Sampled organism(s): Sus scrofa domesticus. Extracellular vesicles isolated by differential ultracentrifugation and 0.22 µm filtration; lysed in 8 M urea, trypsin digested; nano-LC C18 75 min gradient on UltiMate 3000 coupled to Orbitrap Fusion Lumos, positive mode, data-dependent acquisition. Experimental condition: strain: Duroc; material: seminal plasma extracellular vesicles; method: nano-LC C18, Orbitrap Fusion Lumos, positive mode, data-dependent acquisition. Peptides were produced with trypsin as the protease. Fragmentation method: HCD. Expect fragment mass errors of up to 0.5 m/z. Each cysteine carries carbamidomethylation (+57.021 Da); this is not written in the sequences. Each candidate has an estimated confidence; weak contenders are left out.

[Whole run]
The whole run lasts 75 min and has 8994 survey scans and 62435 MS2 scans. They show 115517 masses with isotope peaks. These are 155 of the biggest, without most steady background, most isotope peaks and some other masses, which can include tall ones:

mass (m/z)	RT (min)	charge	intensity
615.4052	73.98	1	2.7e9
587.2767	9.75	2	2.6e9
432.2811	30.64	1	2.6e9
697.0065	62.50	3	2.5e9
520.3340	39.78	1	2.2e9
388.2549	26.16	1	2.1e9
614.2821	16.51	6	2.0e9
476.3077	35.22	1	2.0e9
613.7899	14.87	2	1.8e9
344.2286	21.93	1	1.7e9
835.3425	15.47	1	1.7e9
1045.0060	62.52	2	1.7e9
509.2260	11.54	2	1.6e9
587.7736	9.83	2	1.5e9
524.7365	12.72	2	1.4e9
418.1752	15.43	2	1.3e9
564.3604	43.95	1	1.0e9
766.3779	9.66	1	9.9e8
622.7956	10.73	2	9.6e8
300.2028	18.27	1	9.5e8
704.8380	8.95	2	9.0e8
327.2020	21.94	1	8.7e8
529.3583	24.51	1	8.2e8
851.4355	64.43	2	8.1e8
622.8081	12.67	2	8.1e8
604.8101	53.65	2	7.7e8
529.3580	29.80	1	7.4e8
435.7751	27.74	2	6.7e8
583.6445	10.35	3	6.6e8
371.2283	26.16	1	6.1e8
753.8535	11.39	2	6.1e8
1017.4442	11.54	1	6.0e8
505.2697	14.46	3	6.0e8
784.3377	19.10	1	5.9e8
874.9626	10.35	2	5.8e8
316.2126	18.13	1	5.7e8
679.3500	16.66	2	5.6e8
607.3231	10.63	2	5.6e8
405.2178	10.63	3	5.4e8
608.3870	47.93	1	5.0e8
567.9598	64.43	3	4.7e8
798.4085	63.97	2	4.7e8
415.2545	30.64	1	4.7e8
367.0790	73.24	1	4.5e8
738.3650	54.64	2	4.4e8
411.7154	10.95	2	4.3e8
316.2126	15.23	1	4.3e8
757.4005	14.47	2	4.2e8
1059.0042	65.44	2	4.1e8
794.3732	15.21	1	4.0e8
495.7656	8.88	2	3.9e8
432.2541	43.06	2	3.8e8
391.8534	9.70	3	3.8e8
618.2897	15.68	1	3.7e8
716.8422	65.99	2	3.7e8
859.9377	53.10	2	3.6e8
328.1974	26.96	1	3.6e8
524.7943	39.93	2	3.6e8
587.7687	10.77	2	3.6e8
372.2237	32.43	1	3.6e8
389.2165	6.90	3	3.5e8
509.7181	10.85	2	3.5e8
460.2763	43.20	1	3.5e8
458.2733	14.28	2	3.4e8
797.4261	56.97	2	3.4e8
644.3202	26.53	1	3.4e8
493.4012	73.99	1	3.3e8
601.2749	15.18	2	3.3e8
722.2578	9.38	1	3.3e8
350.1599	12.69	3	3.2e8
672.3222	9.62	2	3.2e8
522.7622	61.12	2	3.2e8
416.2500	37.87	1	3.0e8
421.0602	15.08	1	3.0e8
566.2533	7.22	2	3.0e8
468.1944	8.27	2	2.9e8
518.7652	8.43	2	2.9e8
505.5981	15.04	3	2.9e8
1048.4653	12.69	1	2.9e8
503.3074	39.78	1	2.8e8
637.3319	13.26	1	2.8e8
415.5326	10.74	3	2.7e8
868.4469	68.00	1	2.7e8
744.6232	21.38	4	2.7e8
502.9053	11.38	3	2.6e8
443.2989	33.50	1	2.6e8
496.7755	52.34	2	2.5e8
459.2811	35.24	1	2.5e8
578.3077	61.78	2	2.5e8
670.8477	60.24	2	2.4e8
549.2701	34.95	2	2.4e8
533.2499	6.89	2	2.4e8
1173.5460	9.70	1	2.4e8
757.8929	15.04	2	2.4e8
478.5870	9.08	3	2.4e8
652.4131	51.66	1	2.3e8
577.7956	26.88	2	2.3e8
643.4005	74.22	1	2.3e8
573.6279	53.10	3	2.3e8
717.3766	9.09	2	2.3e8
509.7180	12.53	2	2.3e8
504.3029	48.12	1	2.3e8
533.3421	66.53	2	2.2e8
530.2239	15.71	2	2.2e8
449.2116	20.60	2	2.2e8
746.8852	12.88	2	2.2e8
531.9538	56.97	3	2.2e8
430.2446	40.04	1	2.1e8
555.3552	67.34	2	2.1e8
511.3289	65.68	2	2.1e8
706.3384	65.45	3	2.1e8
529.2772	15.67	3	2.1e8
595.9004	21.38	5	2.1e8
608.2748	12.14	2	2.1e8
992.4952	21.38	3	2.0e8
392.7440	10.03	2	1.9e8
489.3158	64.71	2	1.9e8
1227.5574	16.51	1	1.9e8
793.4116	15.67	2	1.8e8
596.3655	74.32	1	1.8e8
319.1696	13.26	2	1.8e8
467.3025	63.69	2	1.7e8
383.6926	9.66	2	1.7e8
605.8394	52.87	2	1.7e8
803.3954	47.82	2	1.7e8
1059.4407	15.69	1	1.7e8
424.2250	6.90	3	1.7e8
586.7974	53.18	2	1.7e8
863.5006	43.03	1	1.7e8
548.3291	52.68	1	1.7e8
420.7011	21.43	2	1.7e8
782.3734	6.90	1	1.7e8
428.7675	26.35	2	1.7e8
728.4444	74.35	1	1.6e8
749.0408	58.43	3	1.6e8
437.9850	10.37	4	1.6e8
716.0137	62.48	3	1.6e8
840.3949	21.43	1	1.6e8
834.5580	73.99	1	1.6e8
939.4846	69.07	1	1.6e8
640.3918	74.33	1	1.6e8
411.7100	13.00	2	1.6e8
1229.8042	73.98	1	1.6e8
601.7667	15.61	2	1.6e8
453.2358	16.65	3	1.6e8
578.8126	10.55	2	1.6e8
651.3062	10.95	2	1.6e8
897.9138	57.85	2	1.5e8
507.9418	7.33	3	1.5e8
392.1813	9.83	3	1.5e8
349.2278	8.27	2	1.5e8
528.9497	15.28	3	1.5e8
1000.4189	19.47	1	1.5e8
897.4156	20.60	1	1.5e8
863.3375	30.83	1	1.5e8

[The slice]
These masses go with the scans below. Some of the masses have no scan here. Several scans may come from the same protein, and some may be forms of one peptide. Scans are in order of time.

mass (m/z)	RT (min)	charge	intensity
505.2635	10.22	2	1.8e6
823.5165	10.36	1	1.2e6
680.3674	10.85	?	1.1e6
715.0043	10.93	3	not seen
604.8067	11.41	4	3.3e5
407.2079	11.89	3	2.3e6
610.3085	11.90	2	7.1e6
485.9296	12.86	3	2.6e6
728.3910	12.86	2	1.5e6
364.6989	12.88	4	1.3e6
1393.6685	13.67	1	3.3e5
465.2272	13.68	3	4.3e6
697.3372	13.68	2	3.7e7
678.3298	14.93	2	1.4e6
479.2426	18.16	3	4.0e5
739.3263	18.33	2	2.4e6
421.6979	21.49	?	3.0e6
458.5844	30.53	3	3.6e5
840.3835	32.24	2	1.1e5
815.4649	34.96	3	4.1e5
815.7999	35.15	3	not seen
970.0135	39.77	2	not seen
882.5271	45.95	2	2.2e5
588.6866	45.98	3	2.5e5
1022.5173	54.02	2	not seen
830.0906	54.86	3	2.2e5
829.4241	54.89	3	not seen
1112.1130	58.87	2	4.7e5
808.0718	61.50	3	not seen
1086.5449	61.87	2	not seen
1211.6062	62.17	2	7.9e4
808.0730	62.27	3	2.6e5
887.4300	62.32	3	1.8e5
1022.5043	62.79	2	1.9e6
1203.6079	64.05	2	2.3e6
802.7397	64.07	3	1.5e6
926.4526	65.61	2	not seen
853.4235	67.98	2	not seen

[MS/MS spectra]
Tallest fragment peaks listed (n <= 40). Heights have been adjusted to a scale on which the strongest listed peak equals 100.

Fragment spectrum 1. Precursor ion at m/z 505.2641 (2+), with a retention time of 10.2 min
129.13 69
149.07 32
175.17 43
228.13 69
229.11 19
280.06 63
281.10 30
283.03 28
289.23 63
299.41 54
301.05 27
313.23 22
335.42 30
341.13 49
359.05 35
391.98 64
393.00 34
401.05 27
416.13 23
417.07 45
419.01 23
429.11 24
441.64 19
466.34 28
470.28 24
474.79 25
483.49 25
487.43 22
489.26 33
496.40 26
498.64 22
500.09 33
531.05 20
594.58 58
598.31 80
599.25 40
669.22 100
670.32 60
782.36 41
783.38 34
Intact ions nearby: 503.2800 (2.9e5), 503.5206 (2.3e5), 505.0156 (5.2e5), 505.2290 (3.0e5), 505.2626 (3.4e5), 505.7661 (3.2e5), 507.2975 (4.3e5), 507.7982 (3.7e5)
Matched peaks: y1 at 175.17, y2 at 289.23, y5 at 598.31, y6 at 669.22, y6²⁺ at 335.42, y7 at 782.36, y7²⁺ at 391.98, b2 at 129.13, b3 at 228.13, b4 at 341.13, a4 at 313.23, precursor-H2O²⁺ at 496.40, y5 isotope at 599.25
Shortlist: {"AGVLAGHDNR": 0.99}
Protein: Guanine nucleotide binding protein (G protein), beta polypeptide 1 (GNB1, A0A0B8RZJ8)

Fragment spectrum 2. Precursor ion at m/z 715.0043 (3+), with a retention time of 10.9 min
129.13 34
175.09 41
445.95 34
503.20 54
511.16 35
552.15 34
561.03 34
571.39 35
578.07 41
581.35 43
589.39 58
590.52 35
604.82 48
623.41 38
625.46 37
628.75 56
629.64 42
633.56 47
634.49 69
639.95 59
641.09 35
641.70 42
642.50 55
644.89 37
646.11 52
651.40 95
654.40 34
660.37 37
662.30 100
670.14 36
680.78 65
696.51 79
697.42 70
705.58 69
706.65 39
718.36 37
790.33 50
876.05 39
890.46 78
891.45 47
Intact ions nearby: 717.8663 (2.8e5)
Matched peaks: nothing assigned
Shortlist: no peptide assigned

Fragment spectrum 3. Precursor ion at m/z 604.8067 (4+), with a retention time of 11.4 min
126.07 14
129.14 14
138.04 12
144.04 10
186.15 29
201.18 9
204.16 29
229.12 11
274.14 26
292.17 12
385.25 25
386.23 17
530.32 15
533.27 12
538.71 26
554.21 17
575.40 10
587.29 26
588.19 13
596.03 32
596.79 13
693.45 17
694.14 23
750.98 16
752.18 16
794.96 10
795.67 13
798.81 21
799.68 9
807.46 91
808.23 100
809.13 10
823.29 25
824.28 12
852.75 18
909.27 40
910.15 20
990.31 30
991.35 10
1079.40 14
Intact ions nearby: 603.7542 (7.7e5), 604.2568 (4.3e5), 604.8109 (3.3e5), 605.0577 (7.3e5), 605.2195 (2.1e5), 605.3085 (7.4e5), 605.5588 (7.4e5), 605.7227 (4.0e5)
Matched peaks: nothing assigned
Shortlist: no reliable match

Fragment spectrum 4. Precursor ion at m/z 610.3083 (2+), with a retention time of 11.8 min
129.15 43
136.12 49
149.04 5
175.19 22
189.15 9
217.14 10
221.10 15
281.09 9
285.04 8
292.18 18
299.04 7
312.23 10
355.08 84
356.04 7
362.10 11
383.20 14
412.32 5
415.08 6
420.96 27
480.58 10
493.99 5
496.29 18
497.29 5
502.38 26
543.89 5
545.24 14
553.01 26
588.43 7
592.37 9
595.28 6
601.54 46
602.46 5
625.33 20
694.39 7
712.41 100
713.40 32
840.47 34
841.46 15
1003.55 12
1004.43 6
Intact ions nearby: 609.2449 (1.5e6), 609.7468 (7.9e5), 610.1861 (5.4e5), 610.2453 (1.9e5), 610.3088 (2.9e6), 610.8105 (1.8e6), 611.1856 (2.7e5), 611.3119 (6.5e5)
Matched peaks: y1 at 175.19, y2 at 312.23, y3 at 383.20, y4 at 496.29, y5 at 625.33, y6 at 712.41, y7 at 840.47, y7²⁺ at 420.96, y8 at 1003.55, y8²⁺ at 502.38, y9²⁺ at 553.01, b2 at 217.14, b5 at 595.28, y6-H2O at 694.39, y9-H2O²⁺ at 543.89, b3-H2O at 362.10, a2 at 189.15, precursor-H2O²⁺ at 601.54, imm Y at 136.12, y4 isotope at 497.29, y6 isotope at 713.40, y7 isotope at 841.46, y8 isotope at 1004.43
Shortlist: {"DTYKSEIAHR": 0.99}
Protein: Albumin (A2THZ2)

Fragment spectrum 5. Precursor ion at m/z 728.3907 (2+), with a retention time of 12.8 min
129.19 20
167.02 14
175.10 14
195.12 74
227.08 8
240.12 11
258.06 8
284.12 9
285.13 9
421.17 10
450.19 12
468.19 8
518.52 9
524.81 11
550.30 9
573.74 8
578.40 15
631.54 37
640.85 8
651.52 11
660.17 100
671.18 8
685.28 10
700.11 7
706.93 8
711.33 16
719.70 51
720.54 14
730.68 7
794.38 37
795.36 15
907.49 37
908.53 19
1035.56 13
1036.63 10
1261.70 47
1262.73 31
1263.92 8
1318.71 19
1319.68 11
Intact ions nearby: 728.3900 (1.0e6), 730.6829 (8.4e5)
Matched peaks: y1 at 175.10, y3 at 450.19, y4 at 578.40, y6 at 794.38, y7 at 907.49, y8 at 1035.56, y8²⁺ at 518.52, y10 at 1261.70, y10²⁺ at 631.54, y11 at 1318.71, y11²⁺ at 660.17, b2 at 195.12, b4 at 421.17, y9-H2O²⁺ at 573.74, a2 at 167.02, precursor-H2O²⁺ at 719.70, y6 isotope at 795.36, y7 isotope at 908.53, y8 isotope at 1036.63, y10 isotope at 1262.73, y11 isotope at 1319.68
Shortlist: {"HGPEKLSEKFQR": 0.99}
Protein: Ephrin-A1 (A0A8D1VNL2)

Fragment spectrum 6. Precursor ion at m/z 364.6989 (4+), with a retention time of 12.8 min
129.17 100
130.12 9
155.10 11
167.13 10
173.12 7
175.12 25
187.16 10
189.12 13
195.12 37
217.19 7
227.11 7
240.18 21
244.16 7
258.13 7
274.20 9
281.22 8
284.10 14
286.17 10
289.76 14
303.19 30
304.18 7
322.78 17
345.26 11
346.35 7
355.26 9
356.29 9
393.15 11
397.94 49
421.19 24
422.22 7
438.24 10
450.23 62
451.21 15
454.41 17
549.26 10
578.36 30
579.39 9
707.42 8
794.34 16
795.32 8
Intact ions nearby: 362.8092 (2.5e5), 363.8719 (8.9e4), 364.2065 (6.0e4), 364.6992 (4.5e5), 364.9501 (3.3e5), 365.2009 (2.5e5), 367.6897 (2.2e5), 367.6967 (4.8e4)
Same neutral mass as scan 5, at another charge and at about the same time. The peaks in common include scan 5's b2, b4, y1, y3, y4 and y6.
Matched peaks: y1 at 175.12, y2 at 303.19, y3 at 450.23, y4 at 578.36, y4²⁺ at 289.76, y5 at 707.42, y6 at 794.34, y6²⁺ at 397.94, y7²⁺ at 454.41, b2 at 195.12, b4 at 421.19, b5 at 549.26, y2-NH3 at 286.17, b3-H2O at 274.20, b6-H2O²⁺ at 322.78, a2 at 167.13, a4 at 393.15, b4 isotope at 422.22, y3 isotope at 451.21, y4 isotope at 579.39, y6 isotope at 795.32
Shortlist: {"HGPEKLSEKFQR": 0.99}
Protein: Ephrin-A1 (A0A8D1VNL2)

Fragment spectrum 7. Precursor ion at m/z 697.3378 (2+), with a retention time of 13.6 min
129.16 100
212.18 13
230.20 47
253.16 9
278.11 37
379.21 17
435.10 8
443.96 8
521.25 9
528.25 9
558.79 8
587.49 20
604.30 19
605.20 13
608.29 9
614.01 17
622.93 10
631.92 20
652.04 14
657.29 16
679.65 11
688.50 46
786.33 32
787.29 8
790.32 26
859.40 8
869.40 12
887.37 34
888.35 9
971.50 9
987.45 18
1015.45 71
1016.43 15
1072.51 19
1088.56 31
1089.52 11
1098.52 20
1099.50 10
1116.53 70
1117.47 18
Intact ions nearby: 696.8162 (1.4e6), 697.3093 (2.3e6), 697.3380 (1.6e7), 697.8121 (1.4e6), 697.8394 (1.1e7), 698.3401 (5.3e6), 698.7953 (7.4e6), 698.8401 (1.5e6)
Matched peaks: y2 at 278.11, y3 at 379.21, y5 at 608.29, b4 at 528.25, b5 at 657.29, b6 at 786.33, b7 at 887.37, b8 at 1015.45, b9 at 1116.53, b9²⁺ at 558.79, b10²⁺ at 622.93, y10-H2O²⁺ at 631.92, b2-NH3 at 253.16, b7-H2O at 869.40, b9-H2O at 1098.52, a7 at 859.40, a8 at 987.45, precursor-H2O²⁺ at 688.50, b6 isotope at 787.29, b7 isotope at 888.35, b8 isotope at 1016.43, b9 isotope at 1117.47
Shortlist: {"LREEEETQTKM": 0.99}
Protein: Protein unc-93 homolog A (A0A8D0R3U6)

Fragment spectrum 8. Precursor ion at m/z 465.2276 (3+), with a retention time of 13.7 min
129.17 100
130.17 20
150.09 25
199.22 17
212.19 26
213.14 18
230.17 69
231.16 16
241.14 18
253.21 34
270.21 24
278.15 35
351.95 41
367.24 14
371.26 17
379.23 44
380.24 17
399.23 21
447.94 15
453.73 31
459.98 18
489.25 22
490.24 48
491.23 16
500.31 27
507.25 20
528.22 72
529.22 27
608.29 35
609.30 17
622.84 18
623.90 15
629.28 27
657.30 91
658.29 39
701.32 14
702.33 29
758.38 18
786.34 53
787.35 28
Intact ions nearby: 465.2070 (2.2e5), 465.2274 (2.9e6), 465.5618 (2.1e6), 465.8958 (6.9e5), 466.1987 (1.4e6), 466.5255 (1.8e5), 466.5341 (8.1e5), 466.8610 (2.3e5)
Same neutral mass as scan 7, at another charge and at about the same time. Shared peaks include that scan's b4, b5, b6, b10²⁺, y2, y3 and y5.
Matched peaks: y1 at 150.09, y2 at 278.15, y3 at 379.23, y4 at 507.25, y5 at 608.29, b2 at 270.21, b3 at 399.23, b4 at 528.22, b5 at 657.30, b6 at 786.34, b10²⁺ at 622.84, b2-NH3 at 253.21, a3 at 371.26, a4 at 500.31, y4-H2O or y8-H2O²⁺ at 489.25, b4 isotope at 529.22, y5 isotope at 609.30, b5 isotope at 658.29, b6 isotope at 787.35
Shortlist: {"LREEEETQTKM": 0.99}
Protein: Protein unc-93 homolog A (A0A8D0R3U6)

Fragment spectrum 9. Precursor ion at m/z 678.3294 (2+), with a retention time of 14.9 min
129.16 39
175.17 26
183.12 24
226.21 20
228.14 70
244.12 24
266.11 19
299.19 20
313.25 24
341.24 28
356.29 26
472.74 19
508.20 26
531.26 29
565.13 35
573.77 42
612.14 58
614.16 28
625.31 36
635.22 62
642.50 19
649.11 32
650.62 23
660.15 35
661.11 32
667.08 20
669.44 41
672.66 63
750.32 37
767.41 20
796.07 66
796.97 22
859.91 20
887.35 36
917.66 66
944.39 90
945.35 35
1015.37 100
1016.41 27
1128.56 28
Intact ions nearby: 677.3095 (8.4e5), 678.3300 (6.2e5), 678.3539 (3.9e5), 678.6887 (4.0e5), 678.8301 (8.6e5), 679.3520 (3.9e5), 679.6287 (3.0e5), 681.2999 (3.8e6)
Relative to scan 1, this peptide measures about 346.13 Da heavier. Shared peaks include scan 1's b2, b3 and b4. Shifted by that mass, divided by the ion's charge: that scan's y2 to 635.22 (y5 here), y5 to 944.39 (y8 here), y6 to 1015.37 (y9 here), y6²⁺ to 508.20 (y9²⁺ here), y7 to 1128.56 (y10 here).
Matched peaks: y2 at 266.11, y5 at 635.22, y6 at 750.32, y7 at 887.35, y8 at 944.39, y8²⁺ at 472.74, y9 at 1015.37, y9²⁺ at 508.20, y10 at 1128.56, y10²⁺ at 565.13, y11²⁺ at 614.16, b2 at 129.16, b3 at 228.14, b4 at 341.24, a4 at 313.25, precursor-H2O²⁺ at 669.44, y8 isotope at 945.35, y9 isotope at 1016.41
Shortlist: {"AGVLAGHDNRVSC": 0.99}
Protein: Guanine nucleotide binding protein (G protein), beta polypeptide 1 (GNB1, A0A0B8RZJ8)

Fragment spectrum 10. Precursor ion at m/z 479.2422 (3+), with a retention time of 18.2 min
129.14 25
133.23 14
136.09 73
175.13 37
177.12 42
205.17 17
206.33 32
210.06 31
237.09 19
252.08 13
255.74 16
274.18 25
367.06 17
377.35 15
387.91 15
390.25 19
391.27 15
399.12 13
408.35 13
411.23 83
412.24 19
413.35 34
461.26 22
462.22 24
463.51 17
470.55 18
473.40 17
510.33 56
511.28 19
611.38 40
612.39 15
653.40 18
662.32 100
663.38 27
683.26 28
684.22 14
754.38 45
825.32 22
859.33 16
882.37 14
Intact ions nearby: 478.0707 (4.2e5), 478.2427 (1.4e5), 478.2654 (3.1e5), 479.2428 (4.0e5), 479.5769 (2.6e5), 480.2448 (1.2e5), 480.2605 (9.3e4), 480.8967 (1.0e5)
Matched peaks: y1 at 175.13, y2 at 274.18, y3 at 411.23, y3²⁺ at 206.33, y4 at 510.33, y4²⁺ at 255.74, y5 at 611.38, y6²⁺ at 387.91, b3²⁺ at 210.06, b5 at 662.32, b6 at 825.32, b6²⁺ at 413.35, a3 at 390.25, precursor-H2O³⁺ at 473.40, imm Y at 136.09, y3 isotope at 412.24, y4 isotope at 511.28, y5 isotope at 612.39, b5 isotope at 663.38
Shortlist: {"FRNEDYTVHVR": 0.99}
Protein: Ephrin-A1 (A0A8D1VNL2)

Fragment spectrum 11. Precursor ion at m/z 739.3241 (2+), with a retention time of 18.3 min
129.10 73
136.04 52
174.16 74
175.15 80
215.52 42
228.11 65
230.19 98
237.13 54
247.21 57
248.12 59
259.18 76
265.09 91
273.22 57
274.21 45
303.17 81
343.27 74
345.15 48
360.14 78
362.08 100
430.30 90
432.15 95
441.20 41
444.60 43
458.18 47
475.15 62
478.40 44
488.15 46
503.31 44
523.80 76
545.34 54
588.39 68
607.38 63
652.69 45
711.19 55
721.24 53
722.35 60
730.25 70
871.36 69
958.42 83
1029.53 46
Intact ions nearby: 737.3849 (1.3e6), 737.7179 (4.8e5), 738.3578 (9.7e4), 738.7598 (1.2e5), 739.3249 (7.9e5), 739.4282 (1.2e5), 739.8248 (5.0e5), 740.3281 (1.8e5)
Matched peaks: y1 at 175.15, y3 at 430.30, y4 at 545.34, y11²⁺ at 523.80, y12²⁺ at 588.39, b1 at 174.16, b2 at 303.17, b3 at 432.15, b4 at 503.31, precursor-H2O²⁺ at 730.25
Shortlist: {"(ac)-MEEASGGGGDDRVR": 0.99}
Protein: V-SNARE coiled-coil homology domain-containing protein (A0A8D0VHN7)

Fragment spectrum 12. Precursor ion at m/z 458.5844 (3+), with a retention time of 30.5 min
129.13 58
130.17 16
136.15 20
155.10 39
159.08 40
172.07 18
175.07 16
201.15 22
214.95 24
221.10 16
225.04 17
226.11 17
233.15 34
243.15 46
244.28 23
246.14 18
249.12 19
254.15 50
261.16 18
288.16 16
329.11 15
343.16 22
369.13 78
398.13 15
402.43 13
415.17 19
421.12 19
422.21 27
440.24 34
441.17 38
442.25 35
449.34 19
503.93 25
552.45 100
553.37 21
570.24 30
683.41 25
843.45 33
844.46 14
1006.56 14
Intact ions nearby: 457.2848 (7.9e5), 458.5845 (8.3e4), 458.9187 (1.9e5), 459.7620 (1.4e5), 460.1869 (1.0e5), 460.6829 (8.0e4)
Matched peaks: y1 at 175.07, y3 at 343.16, y4 at 442.25, y5 at 570.24, y6 at 683.41, y7 at 843.45, y7²⁺ at 422.21, y8 at 1006.56, y8²⁺ at 503.93, y9²⁺ at 552.45, b3 at 172.07, y2-H2O at 254.15, a4 at 243.15, y7 isotope at 844.46
Shortlist: {"GGGVPYCLKVAPR": 0.99}
Protein: Alpha-mannosidase (MAN2B1, A0A8D1TJ83)

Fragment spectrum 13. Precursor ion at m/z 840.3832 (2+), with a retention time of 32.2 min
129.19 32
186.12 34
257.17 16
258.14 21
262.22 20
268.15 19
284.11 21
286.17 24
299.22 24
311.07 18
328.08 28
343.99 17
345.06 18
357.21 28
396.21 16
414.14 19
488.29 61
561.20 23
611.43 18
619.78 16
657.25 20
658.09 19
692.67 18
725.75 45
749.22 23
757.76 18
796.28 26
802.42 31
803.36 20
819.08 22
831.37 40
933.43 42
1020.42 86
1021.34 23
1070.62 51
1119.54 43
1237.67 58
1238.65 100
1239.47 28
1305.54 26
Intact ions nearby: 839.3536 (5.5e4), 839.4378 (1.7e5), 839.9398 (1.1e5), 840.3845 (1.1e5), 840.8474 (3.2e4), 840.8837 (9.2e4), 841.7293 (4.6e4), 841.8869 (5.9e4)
Matched peaks: y2 at 262.22, y4 at 488.29, y8 at 802.42, y9 at 933.43, y10 at 1020.42, y11 at 1119.54, y13 at 1305.54, b6 at 561.20, b3-H2O at 286.17, b4-H2O at 357.21, b5-H2O at 414.14, precursor-H2O²⁺ at 831.37, y8 isotope at 803.36, y10 isotope at 1021.34
Shortlist: {"DTSAGEVSMGSGLPESR": 0.99}
Protein: Serine/threonine-protein kinase LMTK2 (LMTK2, A0A8D1JAA8)

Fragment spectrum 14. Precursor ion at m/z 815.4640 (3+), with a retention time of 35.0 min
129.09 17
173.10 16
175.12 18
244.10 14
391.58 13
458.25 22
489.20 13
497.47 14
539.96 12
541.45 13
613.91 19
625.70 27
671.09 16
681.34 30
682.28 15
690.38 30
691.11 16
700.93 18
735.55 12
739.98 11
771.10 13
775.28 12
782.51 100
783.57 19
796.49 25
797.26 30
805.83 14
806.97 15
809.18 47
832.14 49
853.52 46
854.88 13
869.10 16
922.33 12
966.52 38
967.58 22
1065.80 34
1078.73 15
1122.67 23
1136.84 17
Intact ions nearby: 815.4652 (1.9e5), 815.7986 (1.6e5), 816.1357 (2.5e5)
Matched peaks: y1 at 175.12, y4 at 458.25, y7 at 782.51, y8 at 853.52, y9 at 966.52, y10 at 1065.80, y21²⁺ at 1136.84, b2 at 173.10, b3 at 244.10, b7 at 681.34, b10²⁺ at 497.47, b11 at 1122.67, b12²⁺ at 625.70, b13²⁺ at 690.38, b14²⁺ at 739.98, b15²⁺ at 796.49, b16²⁺ at 832.14, b7 isotope at 682.28, y7 isotope at 783.57, y9 isotope at 967.58
Shortlist: {"TAASGHRLQAEKEVLAPQVVLAR": 0.99}
Protein: Alpha-mannosidase (MAN2B1, A0A8D1TJ83)

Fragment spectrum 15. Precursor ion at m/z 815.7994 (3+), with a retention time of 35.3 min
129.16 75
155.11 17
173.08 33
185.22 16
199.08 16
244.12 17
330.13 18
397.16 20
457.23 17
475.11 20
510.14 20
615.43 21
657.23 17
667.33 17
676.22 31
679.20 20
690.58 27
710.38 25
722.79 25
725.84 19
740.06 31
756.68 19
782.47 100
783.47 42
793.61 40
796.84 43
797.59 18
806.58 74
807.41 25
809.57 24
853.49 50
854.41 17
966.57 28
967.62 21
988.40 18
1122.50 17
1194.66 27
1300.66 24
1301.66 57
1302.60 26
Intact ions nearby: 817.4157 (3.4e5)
Matched peaks: y7 at 782.47, y8 at 853.49, y9 at 966.57, y11 at 1194.66, b2 at 173.08, b3 at 244.12, b11 at 1122.50, b13²⁺ at 690.58, b14²⁺ at 740.06, b15²⁺ at 796.84, y6-H2O at 667.33, b2-H2O at 155.11, precursor-H2O³⁺ at 809.57, y7 isotope at 783.47, y8 isotope at 854.41, y9 isotope at 967.62
Shortlist: {"TAASGHRLQAEKEVLAPQVVLAR as its M+1 isotope": 0.90}
Protein: Alpha-mannosidase (MAN2B1, A0A8D1TJ83)

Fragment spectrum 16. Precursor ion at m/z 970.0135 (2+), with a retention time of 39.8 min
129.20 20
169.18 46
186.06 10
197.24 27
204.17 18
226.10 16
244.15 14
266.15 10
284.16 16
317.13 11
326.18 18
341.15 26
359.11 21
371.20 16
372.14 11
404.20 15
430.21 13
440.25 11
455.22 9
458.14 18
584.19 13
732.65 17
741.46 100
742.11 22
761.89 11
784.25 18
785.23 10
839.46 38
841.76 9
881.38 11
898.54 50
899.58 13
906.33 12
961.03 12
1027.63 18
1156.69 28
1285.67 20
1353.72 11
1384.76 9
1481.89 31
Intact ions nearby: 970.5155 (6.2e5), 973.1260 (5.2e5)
Matched peaks: y2 at 204.17, y3 at 317.13, y4 at 404.20, y9 at 898.54, y10 at 1027.63, y11 at 1156.69, y12 at 1285.67, y13 at 1384.76, y14 at 1481.89, y14²⁺ at 741.46, y16²⁺ at 839.46, b4 at 359.11, b5 at 458.14, y2-H2O at 186.06, b3-H2O at 244.15, b4-H2O at 341.15, b5-H2O at 440.25, a5 at 430.21, precursor-H2O²⁺ at 961.03, y9 isotope at 899.58
Shortlist: {"SSSPVPVEEEPGRIASLGK": 0.99}
Protein: Phosphatase and actin regulator 4 (MED18, A0A4X1TMH9)

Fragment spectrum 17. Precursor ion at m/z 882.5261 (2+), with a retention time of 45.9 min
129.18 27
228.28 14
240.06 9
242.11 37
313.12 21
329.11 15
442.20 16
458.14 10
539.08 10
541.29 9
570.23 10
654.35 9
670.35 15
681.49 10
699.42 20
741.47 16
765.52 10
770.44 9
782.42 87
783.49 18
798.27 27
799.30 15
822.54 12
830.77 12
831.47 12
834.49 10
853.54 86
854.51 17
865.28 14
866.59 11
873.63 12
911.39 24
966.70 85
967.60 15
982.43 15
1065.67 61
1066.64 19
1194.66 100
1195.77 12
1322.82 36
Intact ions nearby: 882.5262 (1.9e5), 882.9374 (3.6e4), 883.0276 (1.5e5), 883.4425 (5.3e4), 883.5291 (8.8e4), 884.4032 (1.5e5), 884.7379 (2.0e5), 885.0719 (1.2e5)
Against scan 14, the neutral mass is about 680.33 Da lighter. Recurring here: scan 14's y4, y7, y8, y9 and y10. Shifted by that mass: that scan's b11 to 442.20 (b4 here).
Matched peaks: y4 at 458.14, y7 at 782.42, y8 at 853.54, y9 at 966.70, y10 at 1065.67, y11 at 1194.66, y12 at 1322.82, b2 at 242.11, b3 at 313.12, b4 at 442.20, b5 at 570.23, b6 at 699.42, b7 at 798.27, b8 at 911.39, b9 at 982.43, y7-NH3 at 765.52, a7 at 770.44, precursor-H2O²⁺ at 873.63, y7 isotope at 783.49, b7 isotope at 799.30, y8 isotope at 854.51, y9 isotope at 967.60, y10 isotope at 1066.64, y11 isotope at 1195.77
Shortlist: {"LQAEKEVLAPQVVLAR": 0.99}
Protein: Alpha-mannosidase (MAN2B1, A0A8D1TJ83)

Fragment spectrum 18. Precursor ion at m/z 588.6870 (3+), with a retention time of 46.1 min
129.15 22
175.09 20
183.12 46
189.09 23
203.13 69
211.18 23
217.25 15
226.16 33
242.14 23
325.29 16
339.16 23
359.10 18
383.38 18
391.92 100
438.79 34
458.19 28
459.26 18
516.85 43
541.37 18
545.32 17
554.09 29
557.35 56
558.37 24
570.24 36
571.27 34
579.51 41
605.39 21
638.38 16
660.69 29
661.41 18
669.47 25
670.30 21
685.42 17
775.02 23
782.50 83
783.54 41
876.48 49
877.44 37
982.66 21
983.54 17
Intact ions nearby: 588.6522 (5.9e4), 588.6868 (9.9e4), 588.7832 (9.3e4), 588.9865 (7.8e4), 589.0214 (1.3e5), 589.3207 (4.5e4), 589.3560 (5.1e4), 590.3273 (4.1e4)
Same neutral mass as scan 17, at another charge and at about the same time. Recurring here: scan 17's b2, b5, b9, y4 and y7.
Matched peaks: y1 at 175.09, y3 at 359.10, y4 at 458.19, y5 at 557.35, y6 at 685.42, y7 at 782.50, y7²⁺ at 391.92, b2 at 242.14, b5 at 570.24, b9 at 982.66, y5 isotope at 558.37, y7 isotope at 783.54
Shortlist: {"LQAEKEVLAPQVVLAR": 0.99}
Protein: Alpha-mannosidase (MAN2B1, A0A8D1TJ83)

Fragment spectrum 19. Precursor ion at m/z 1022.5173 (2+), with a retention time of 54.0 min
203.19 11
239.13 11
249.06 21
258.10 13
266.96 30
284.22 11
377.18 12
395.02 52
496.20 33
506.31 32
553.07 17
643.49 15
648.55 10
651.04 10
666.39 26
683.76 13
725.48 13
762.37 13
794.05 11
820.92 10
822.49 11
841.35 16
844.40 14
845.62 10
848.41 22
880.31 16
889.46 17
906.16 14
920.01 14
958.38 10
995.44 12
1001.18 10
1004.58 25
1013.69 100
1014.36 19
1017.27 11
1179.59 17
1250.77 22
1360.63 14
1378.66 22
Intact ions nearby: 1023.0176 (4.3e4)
Matched peaks: y4 at 506.31, y10 at 1179.59, y11 at 1250.77, y12 at 1378.66, y16²⁺ at 889.46, b2 at 266.96, b3 at 395.02, b4 at 496.20, b5 at 553.07, b6 at 666.39, y12-H2O at 1360.63, b2-H2O at 249.06, b3-H2O at 377.18, a2 at 239.13, y7 or b8-NH3 at 848.41, precursor-H2O²⁺ at 1013.69
Shortlist: {"(ac)-SHQTGIQASEDVKDIFAR": 0.99}
Protein: Twinfilin-1 (TWF1, A0A4X1TXZ7)

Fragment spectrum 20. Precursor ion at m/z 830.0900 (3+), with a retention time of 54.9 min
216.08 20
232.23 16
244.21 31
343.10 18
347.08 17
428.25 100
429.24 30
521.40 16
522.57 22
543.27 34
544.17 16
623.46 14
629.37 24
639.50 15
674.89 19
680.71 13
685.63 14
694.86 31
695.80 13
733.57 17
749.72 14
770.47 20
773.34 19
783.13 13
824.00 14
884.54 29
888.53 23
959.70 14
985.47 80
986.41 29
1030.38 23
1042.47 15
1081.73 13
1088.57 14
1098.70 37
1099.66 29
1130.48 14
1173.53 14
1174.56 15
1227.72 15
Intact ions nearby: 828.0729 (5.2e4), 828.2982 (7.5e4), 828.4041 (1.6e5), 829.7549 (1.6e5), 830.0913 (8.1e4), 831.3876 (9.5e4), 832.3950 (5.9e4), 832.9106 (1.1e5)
Matched peaks: y2 at 232.23, y4 at 428.25, y5 at 543.27, y7 at 770.47, y8 at 884.54, y9 at 985.47, y10 at 1098.70, b3 at 343.10, b7 at 773.34, b8 at 888.53, b11 at 1173.53, b13²⁺ at 694.86, b19²⁺ at 1030.38, b10-H2O at 1042.47, y4 isotope at 429.24, y5 isotope at 544.17, y9 isotope at 986.41, y10 isotope at 1099.66
Shortlist: {"DARKACADATLSQITNNIDPVGR as its M+2 isotope": 0.99}
Protein: Guanine nucleotide binding protein (G protein), beta polypeptide 1 (GNB1, A0A0B8RZJ8)

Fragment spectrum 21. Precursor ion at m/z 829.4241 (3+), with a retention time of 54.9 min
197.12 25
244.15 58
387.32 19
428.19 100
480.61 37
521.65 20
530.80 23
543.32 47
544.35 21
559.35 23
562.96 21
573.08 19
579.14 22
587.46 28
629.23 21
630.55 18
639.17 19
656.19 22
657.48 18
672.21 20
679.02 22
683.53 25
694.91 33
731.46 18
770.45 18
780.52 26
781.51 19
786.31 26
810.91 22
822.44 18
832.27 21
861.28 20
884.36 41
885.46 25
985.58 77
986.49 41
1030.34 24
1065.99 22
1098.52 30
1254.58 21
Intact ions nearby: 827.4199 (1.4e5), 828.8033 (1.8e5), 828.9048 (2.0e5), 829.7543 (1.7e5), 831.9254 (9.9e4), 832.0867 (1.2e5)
Matched peaks: y4 at 428.19, y5 at 543.32, y6 at 656.19, y7 at 770.45, y8 at 884.36, y9 at 985.58, y10 at 1098.52, y12²⁺ at 657.48, b7²⁺ at 387.32, b9²⁺ at 480.61, b10²⁺ at 530.80, b11²⁺ at 587.46, b12²⁺ at 630.55, b13²⁺ at 694.91, b16³⁺ at 573.08, b19²⁺ at 1030.34, y5 isotope at 544.35, y8 isotope at 885.46, y9 isotope at 986.49
Shortlist: {"DARKACADATLSQITNNIDPVGR": 0.99}
Protein: Guanine nucleotide binding protein (G protein), beta polypeptide 1 (GNB1, A0A0B8RZJ8)

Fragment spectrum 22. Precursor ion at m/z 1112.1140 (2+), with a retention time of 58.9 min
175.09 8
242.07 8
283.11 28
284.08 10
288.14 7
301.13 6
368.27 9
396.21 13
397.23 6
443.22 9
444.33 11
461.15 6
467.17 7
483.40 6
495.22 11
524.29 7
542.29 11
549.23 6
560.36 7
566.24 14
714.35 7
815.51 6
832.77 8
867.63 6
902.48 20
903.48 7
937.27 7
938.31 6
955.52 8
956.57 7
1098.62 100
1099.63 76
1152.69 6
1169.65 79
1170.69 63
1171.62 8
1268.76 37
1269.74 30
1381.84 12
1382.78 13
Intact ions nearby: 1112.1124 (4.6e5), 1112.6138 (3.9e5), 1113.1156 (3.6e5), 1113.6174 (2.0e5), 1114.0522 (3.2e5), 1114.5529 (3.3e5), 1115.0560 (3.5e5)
Matched peaks: y1 at 175.09, y2 at 288.14, y4 at 444.33, y8 at 815.51, y9 at 902.48, y11 at 1098.62, y12 at 1169.65, y13 at 1268.76, y14 at 1381.84, y17²⁺ at 832.77, b3 at 242.07, b7 at 560.36, b9 at 714.35, b11 at 955.52, y12-NH3 at 1152.69, b5-H2O at 368.27, b7-H2O at 542.29, a4 at 301.13, y9 isotope at 903.48, y11 isotope at 1099.63, y12 isotope at 1170.69, y13 isotope at 1269.74, y14 isotope at 1382.78
Shortlist: {"AAVSGSSPGQLVAPVSGNSLGVLR": 0.99}
Protein: PDZ domain-containing protein (A0A8D0UY02)

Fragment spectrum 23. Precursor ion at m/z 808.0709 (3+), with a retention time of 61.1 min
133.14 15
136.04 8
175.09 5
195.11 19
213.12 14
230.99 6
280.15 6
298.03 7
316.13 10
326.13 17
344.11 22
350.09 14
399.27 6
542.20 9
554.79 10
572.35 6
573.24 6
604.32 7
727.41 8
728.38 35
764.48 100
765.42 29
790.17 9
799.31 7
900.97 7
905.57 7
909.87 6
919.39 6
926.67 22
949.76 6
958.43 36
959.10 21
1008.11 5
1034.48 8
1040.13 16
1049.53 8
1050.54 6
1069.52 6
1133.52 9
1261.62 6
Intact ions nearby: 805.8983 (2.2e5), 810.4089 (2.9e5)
Matched peaks: y1 at 175.09, y8 at 919.39, y9 at 1034.48, y10 at 1133.52, y11 at 1261.62, y16²⁺ at 909.87, y17²⁺ at 958.43, y18²⁺ at 1040.13, b2 at 230.99, b3 at 344.11, b5 at 604.32, y16-H2O²⁺ at 900.97, b2-H2O at 213.12, b3-H2O at 326.13, a3 at 316.13, imm Y at 136.04
Shortlist: {"(ac)-STLYPSLEDLKVDQAM(ox)QAQAR": 0.99}
Protein: PDZ domain-containing protein (A0A8D0UY02)

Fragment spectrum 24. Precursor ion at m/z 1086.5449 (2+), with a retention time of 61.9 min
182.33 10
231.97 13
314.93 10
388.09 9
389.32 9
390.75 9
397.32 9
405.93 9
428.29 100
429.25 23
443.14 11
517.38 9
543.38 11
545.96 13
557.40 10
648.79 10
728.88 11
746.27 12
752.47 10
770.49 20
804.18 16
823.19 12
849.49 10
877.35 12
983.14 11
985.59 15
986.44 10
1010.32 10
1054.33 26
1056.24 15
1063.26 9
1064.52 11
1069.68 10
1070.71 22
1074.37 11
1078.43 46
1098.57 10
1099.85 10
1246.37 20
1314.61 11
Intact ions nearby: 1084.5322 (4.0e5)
Matched peaks: y2 at 231.97, y4 at 428.29, y5 at 543.38, y7 at 770.49, y9 at 985.59, y10 at 1098.57, b3 at 388.09, b7 at 746.27, b10 at 1074.37, y7-H2O at 752.47, b5-NH3 at 557.40, precursor-NH3²⁺ at 1078.43, y4 isotope at 429.25, y9 isotope at 986.44
Shortlist: {"(fo)-KACADATLSQITNNIDPVGR": 0.25, "K(fo)ACADATLSQITNNIDPVGR": 0.05, "something unlisted": 0.70}
The doubt is over which residue is modified.
Protein: Guanine nucleotide binding protein (G protein), beta polypeptide 1 (GNB1, A0A0B8RZJ8), if the peptide is right

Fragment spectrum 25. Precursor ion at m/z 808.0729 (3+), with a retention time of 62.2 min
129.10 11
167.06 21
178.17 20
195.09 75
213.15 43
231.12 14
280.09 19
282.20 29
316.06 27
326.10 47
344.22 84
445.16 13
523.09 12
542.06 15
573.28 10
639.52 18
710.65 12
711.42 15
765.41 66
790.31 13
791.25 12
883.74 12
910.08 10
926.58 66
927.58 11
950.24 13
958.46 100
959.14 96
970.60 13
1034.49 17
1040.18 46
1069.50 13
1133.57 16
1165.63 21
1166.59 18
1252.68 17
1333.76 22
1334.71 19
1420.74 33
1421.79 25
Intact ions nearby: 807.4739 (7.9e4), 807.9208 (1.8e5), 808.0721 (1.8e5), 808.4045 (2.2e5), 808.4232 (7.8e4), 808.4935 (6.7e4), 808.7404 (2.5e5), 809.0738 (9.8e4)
The same precursor as scan 23. Recurring here: scan 23's b2, b3, y9, y10, y16²⁺, y17²⁺ and y18²⁺.
Matched peaks: y4 at 445.16, y5 at 573.28, y9 at 1034.49, y10 at 1133.57, y16²⁺ at 910.08, y17²⁺ at 958.46, y17³⁺ at 639.52, y18²⁺ at 1040.18, y20³⁺ at 765.41, b2 at 231.12, b3 at 344.22, b2-H2O at 213.15, b3-H2O at 326.10
Shortlist: {"(ac)-STLYPSLEDLKVDQAM(ox)QAQAR": 0.90}
Protein: PDZ domain-containing protein (A0A8D0UY02)

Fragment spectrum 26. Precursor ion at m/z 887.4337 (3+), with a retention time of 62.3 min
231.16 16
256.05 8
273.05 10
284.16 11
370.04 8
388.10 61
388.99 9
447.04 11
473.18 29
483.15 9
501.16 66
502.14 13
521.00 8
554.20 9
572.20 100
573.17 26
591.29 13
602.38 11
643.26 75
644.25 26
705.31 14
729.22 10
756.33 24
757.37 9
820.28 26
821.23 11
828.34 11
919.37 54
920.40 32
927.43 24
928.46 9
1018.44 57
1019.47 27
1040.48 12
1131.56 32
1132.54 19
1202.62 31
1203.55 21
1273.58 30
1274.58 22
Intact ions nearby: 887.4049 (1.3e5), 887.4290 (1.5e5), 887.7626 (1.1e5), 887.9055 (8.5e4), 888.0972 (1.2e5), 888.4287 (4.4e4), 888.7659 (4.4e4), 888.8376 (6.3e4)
Matched peaks: b10 at 927.43, b11 at 1040.48, b11²⁺ at 521.00, b12²⁺ at 602.38, b17²⁺ at 828.34, y5-NH3 at 501.16, y5-NH3 isotope at 502.14, b10 isotope at 928.46
Shortlist: {"GRGQSSAPADIYLPALGPGSCSGALEE": 0.60, "something unlisted": 0.40}
Protein: E3 ubiquitin-protein ligase (MGRN1, A0A4X1VRQ3), if the peptide is right

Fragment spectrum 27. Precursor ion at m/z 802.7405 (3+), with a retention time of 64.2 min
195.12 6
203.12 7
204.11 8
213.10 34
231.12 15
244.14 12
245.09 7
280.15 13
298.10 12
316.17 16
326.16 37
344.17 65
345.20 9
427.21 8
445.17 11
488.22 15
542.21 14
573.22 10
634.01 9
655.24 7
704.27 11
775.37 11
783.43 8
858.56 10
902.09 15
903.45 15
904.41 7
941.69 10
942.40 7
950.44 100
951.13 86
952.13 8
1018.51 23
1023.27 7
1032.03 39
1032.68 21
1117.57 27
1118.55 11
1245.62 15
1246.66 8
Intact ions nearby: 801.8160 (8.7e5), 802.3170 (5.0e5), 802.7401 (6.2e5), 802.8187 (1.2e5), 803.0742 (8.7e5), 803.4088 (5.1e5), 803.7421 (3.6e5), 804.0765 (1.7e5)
Relative to scan 23, this peptide measures about 15.99 Da lighter. Recurring here: that scan's b2 and b3. Moved by the same mass, divided by the ion's charge: scan 23's y8 to 903.45, y9 to 1018.51, y10 to 1117.57, y11 to 1245.62, y16²⁺ to 902.09.
Matched peaks: y4 at 445.17, y5 at 573.22, y6 at 704.27, y7 at 775.37, y8 at 903.45, y9 at 1018.51, y10 at 1117.57, y11 at 1245.62, y15²⁺ at 858.56, y16²⁺ at 902.09, y17²⁺ at 950.44, y17³⁺ at 634.01, y18²⁺ at 1032.03, b2 at 231.12, b3 at 344.17, y4-H2O at 427.21, y17-H2O²⁺ at 941.69, b2-H2O at 213.10, b3-H2O at 326.16, a2 at 203.12, a3 at 316.17, y8 isotope at 904.41, y10 isotope at 1118.55, y11 isotope at 1246.66
Shortlist: {"(ac)-STLYPSLEDLKVDQAMQAQAR": 0.99}
Protein: PDZ domain-containing protein (A0A8D0UY02)

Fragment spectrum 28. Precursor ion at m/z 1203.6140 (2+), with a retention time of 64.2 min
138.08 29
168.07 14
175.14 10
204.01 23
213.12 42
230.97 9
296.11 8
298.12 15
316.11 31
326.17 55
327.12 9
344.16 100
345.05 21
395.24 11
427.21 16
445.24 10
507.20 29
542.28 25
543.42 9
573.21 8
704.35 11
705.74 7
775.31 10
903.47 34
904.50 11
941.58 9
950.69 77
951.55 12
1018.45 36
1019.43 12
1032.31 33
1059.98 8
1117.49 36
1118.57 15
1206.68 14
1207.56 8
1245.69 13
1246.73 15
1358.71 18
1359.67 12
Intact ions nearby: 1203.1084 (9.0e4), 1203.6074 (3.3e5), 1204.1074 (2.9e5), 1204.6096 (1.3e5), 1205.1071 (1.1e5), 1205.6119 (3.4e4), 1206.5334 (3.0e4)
The same neutral mass as scan 27, in a different charge state and at about the same time. The peaks in common include scan 27's y6, y7, y8, y9, y10, y11, y17²⁺ and y18²⁺.
Matched peaks: y1 at 175.14, y4 at 445.24, y5 at 573.21, y6 at 704.35, y7 at 775.31, y8 at 903.47, y9 at 1018.45, y10 at 1117.49, y11 at 1245.69, y12 at 1358.71, y17²⁺ at 950.69, y18²⁺ at 1032.31, b2 at 230.97, b3 at 344.16, b4 at 507.20, y4-H2O at 427.21, y17-H2O²⁺ at 941.58, b2-H2O at 213.12, b3-H2O at 326.17, a3 at 316.11, y8 isotope at 904.50, y9 isotope at 1019.43, y10 isotope at 1118.57, y12 isotope at 1359.67
Shortlist: {"(ac)-STLYPSLEDLKVDQAMQAQAR": 0.90}
Protein: PDZ domain-containing protein (A0A8D0UY02)

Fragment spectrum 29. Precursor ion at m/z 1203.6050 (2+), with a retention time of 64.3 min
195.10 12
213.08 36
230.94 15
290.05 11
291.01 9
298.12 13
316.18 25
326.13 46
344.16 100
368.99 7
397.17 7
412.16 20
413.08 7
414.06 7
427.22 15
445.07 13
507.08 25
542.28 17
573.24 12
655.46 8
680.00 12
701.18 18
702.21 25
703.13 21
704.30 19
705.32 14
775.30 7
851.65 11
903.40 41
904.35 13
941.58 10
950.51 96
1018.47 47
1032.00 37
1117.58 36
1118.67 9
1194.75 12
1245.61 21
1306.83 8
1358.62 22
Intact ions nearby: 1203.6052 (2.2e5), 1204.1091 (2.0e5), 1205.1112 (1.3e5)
Same neutral mass as scan 27, at another charge and at about the same time. Recurring here: that scan's y6, y7, y8, y9, y10, y11, y17²⁺ and y18²⁺.
Matched peaks: y4 at 445.07, y5 at 573.24, y6 at 704.30, y7 at 775.30, y8 at 903.40, y9 at 1018.47, y10 at 1117.58, y11 at 1245.61, y12 at 1358.62, y12²⁺ at 680.00, y17²⁺ at 950.51, y18²⁺ at 1032.00, b2 at 230.94, b3 at 344.16, b4 at 507.08, y4-H2O at 427.22, y17-H2O²⁺ at 941.58, b2-H2O at 213.08, b3-H2O at 326.13, a3 at 316.18, precursor-H2O²⁺ at 1194.75, y8 isotope at 904.35, y10 isotope at 1118.67
Shortlist: {"(ac)-STLYPSLEDLKVDQAMQAQAR": 0.99}
Protein: PDZ domain-containing protein (A0A8D0UY02)

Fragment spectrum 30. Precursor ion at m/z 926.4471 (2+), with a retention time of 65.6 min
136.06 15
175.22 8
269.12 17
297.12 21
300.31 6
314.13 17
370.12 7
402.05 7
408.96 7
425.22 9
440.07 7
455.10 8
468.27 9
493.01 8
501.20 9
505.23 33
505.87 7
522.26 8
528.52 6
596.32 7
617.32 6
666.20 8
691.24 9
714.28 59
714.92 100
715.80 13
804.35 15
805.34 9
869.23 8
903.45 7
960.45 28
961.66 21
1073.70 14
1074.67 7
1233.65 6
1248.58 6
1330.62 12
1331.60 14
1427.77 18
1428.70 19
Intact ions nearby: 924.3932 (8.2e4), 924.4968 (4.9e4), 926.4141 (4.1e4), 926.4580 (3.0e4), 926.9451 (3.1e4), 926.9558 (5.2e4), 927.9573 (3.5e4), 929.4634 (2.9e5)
Matched peaks: y1 at 175.22, y4 at 505.23, y6 at 691.24, y7 at 804.35, y8 at 903.45, y9 at 960.45, y10 at 1073.70, y11 at 1233.65, y11²⁺ at 617.32, y12 at 1330.62, y13 at 1427.77, y13²⁺ at 714.28, b4 at 297.12, b5 at 425.22, b6 at 522.26, y10-H2O²⁺ at 528.52, a4 at 269.12, y7 isotope at 805.34, y10 isotope at 1074.67, y13 isotope at 1428.70
Shortlist: {"(pyro)-QGGAQPPCLGVLADGLCR": 0.99}
Protein: Serine/threonine-protein kinase LMTK2 (LMTK2, A0A8D1JAA8)

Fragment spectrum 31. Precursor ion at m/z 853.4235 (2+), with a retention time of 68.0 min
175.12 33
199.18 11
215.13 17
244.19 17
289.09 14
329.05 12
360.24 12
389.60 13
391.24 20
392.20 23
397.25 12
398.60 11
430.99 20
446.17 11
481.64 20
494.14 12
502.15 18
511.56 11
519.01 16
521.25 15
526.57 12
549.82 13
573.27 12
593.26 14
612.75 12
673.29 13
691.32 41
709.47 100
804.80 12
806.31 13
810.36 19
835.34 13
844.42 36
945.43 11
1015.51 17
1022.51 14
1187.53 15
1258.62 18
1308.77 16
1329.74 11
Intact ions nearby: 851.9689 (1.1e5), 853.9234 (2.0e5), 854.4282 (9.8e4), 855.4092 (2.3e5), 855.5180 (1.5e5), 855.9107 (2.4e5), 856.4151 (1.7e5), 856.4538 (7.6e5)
Matched peaks: y1 at 175.12, y4 at 521.25, y6 at 691.32, y7 at 806.31, y8²⁺ at 481.64, y13²⁺ at 709.47, b2 at 289.09, b4 at 430.99, b5 at 502.15, b9 at 1015.51, b11²⁺ at 593.26, y6-H2O at 673.29, y8-NH3 at 945.43, y10-NH3 at 1187.53, y11-NH3 at 1258.62, y12-NH3 at 1329.74, precursor-H2O²⁺ at 844.42
Shortlist: {"(ac)-MDAAALERDAVQFAR": 0.99}
Protein: Calpain-7 (CAPN7, A0FKG7)

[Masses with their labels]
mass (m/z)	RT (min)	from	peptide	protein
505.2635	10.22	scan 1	AGVLAGHDNR	GNB1
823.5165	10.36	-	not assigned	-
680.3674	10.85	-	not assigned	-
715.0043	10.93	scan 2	not assigned	-
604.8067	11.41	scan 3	not assigned	-
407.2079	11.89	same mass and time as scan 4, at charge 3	DTYKSEIAHR	Albumin (A2THZ2)
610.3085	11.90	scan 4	DTYKSEIAHR	Albumin (A2THZ2)
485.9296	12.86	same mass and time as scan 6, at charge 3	HGPEKLSEKFQR	Ephrin-A1 (A0A8D1VNL2)
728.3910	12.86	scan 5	HGPEKLSEKFQR	Ephrin-A1 (A0A8D1VNL2)
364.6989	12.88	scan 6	HGPEKLSEKFQR	Ephrin-A1 (A0A8D1VNL2)
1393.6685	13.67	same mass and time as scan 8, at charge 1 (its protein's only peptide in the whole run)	LREEEETQTKM	Protein unc-93 homolog A (A0A8D0R3U6) (rests on one peptide)
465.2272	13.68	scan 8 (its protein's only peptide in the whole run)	LREEEETQTKM	Protein unc-93 homolog A (A0A8D0R3U6) (rests on one peptide)
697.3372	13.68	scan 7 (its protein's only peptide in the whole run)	LREEEETQTKM	Protein unc-93 homolog A (A0A8D0R3U6) (rests on one peptide)
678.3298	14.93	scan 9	AGVLAGHDNRVSC	GNB1
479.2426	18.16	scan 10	FRNEDYTVHVR	Ephrin-A1 (A0A8D1VNL2)
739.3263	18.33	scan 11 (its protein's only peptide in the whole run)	(ac)-MEEASGGGGDDRVR	V-SNARE coiled-coil homology domain-containing protein (A0A8D0VHN7) (rests on one peptide)
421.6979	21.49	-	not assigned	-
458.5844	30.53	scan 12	GGGVPYCLKVAPR	MAN2B1
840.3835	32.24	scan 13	DTSAGEVSMGSGLPESR	LMTK2
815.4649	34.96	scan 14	TAASGHRLQAEKEVLAPQVVLAR	MAN2B1
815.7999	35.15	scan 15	TAASGHRLQAEKEVLAPQVVLAR as its M+1 isotope	MAN2B1
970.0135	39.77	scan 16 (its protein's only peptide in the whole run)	SSSPVPVEEEPGRIASLGK	MED18 (rests on one peptide)
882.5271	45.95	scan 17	LQAEKEVLAPQVVLAR	MAN2B1
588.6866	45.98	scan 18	LQAEKEVLAPQVVLAR	MAN2B1
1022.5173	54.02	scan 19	(ac)-SHQTGIQASEDVKDIFAR	TWF1
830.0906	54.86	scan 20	DARKACADATLSQITNNIDPVGR as its M+2 isotope	GNB1
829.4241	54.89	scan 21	DARKACADATLSQITNNIDPVGR	GNB1
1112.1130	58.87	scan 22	AAVSGSSPGQLVAPVSGNSLGVLR	PDZ domain-containing protein (A0A8D0UY02)
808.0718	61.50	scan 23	(ac)-STLYPSLEDLKVDQAM(ox)QAQAR	PDZ domain-containing protein (A0A8D0UY02)
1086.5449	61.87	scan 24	(fo)-KACADATLSQITNNIDPVGR (only a guess)	GNB1, if the peptide is right
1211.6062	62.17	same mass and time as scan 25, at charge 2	(ac)-STLYPSLEDLKVDQAM(ox)QAQAR	PDZ domain-containing protein (A0A8D0UY02)
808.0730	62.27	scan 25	(ac)-STLYPSLEDLKVDQAM(ox)QAQAR	PDZ domain-containing protein (A0A8D0UY02)
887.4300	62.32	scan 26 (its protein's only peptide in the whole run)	GRGQSSAPADIYLPALGPGSCSGALEE (uncertain)	MGRN1, if the peptide is right (rests on one peptide)
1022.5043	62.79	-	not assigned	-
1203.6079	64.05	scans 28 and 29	(ac)-STLYPSLEDLKVDQAMQAQAR	PDZ domain-containing protein (A0A8D0UY02)
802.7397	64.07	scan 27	(ac)-STLYPSLEDLKVDQAMQAQAR	PDZ domain-containing protein (A0A8D0UY02)
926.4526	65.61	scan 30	(pyro)-QGGAQPPCLGVLADGLCR	LMTK2
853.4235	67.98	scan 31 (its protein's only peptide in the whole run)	(ac)-MDAAALERDAVQFAR	CAPN7 (rests on one peptide)

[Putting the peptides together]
- Scans 1, 9, 20 and 21: 3 peptides of Guanine nucleotide binding protein (G protein), beta polypeptide 1 (GNB1, A0A0B8RZJ8). These scans cover residues 20-42 and 305-317 of its 340 residues. Scan 24 may belong here too.
- Scans 5, 6 and 10: 2 peptides of Ephrin-A1 (A0A8D1VNL2). These scans cover residues 32-42 and 99-110 of its 205 residues.
- Scans 12, 14, 15, 17 and 18: 3 peptides of Alpha-mannosidase (MAN2B1, A0A8D1TJ83). These scans cover residues 862-897 of its 1036 residues.
- Scans 13 and 30: 2 peptides of Serine/threonine-protein kinase LMTK2 (LMTK2, A0A8D1JAA8). These scans cover residues 826-843 and 885-901 of its 1498 residues.
- Scans 22, 23, 25, 27, 28 and 29: 2 peptides of PDZ domain-containing protein (A0A8D0UY02). These scans cover residues 2-22 and 75-98 of its 291 residues.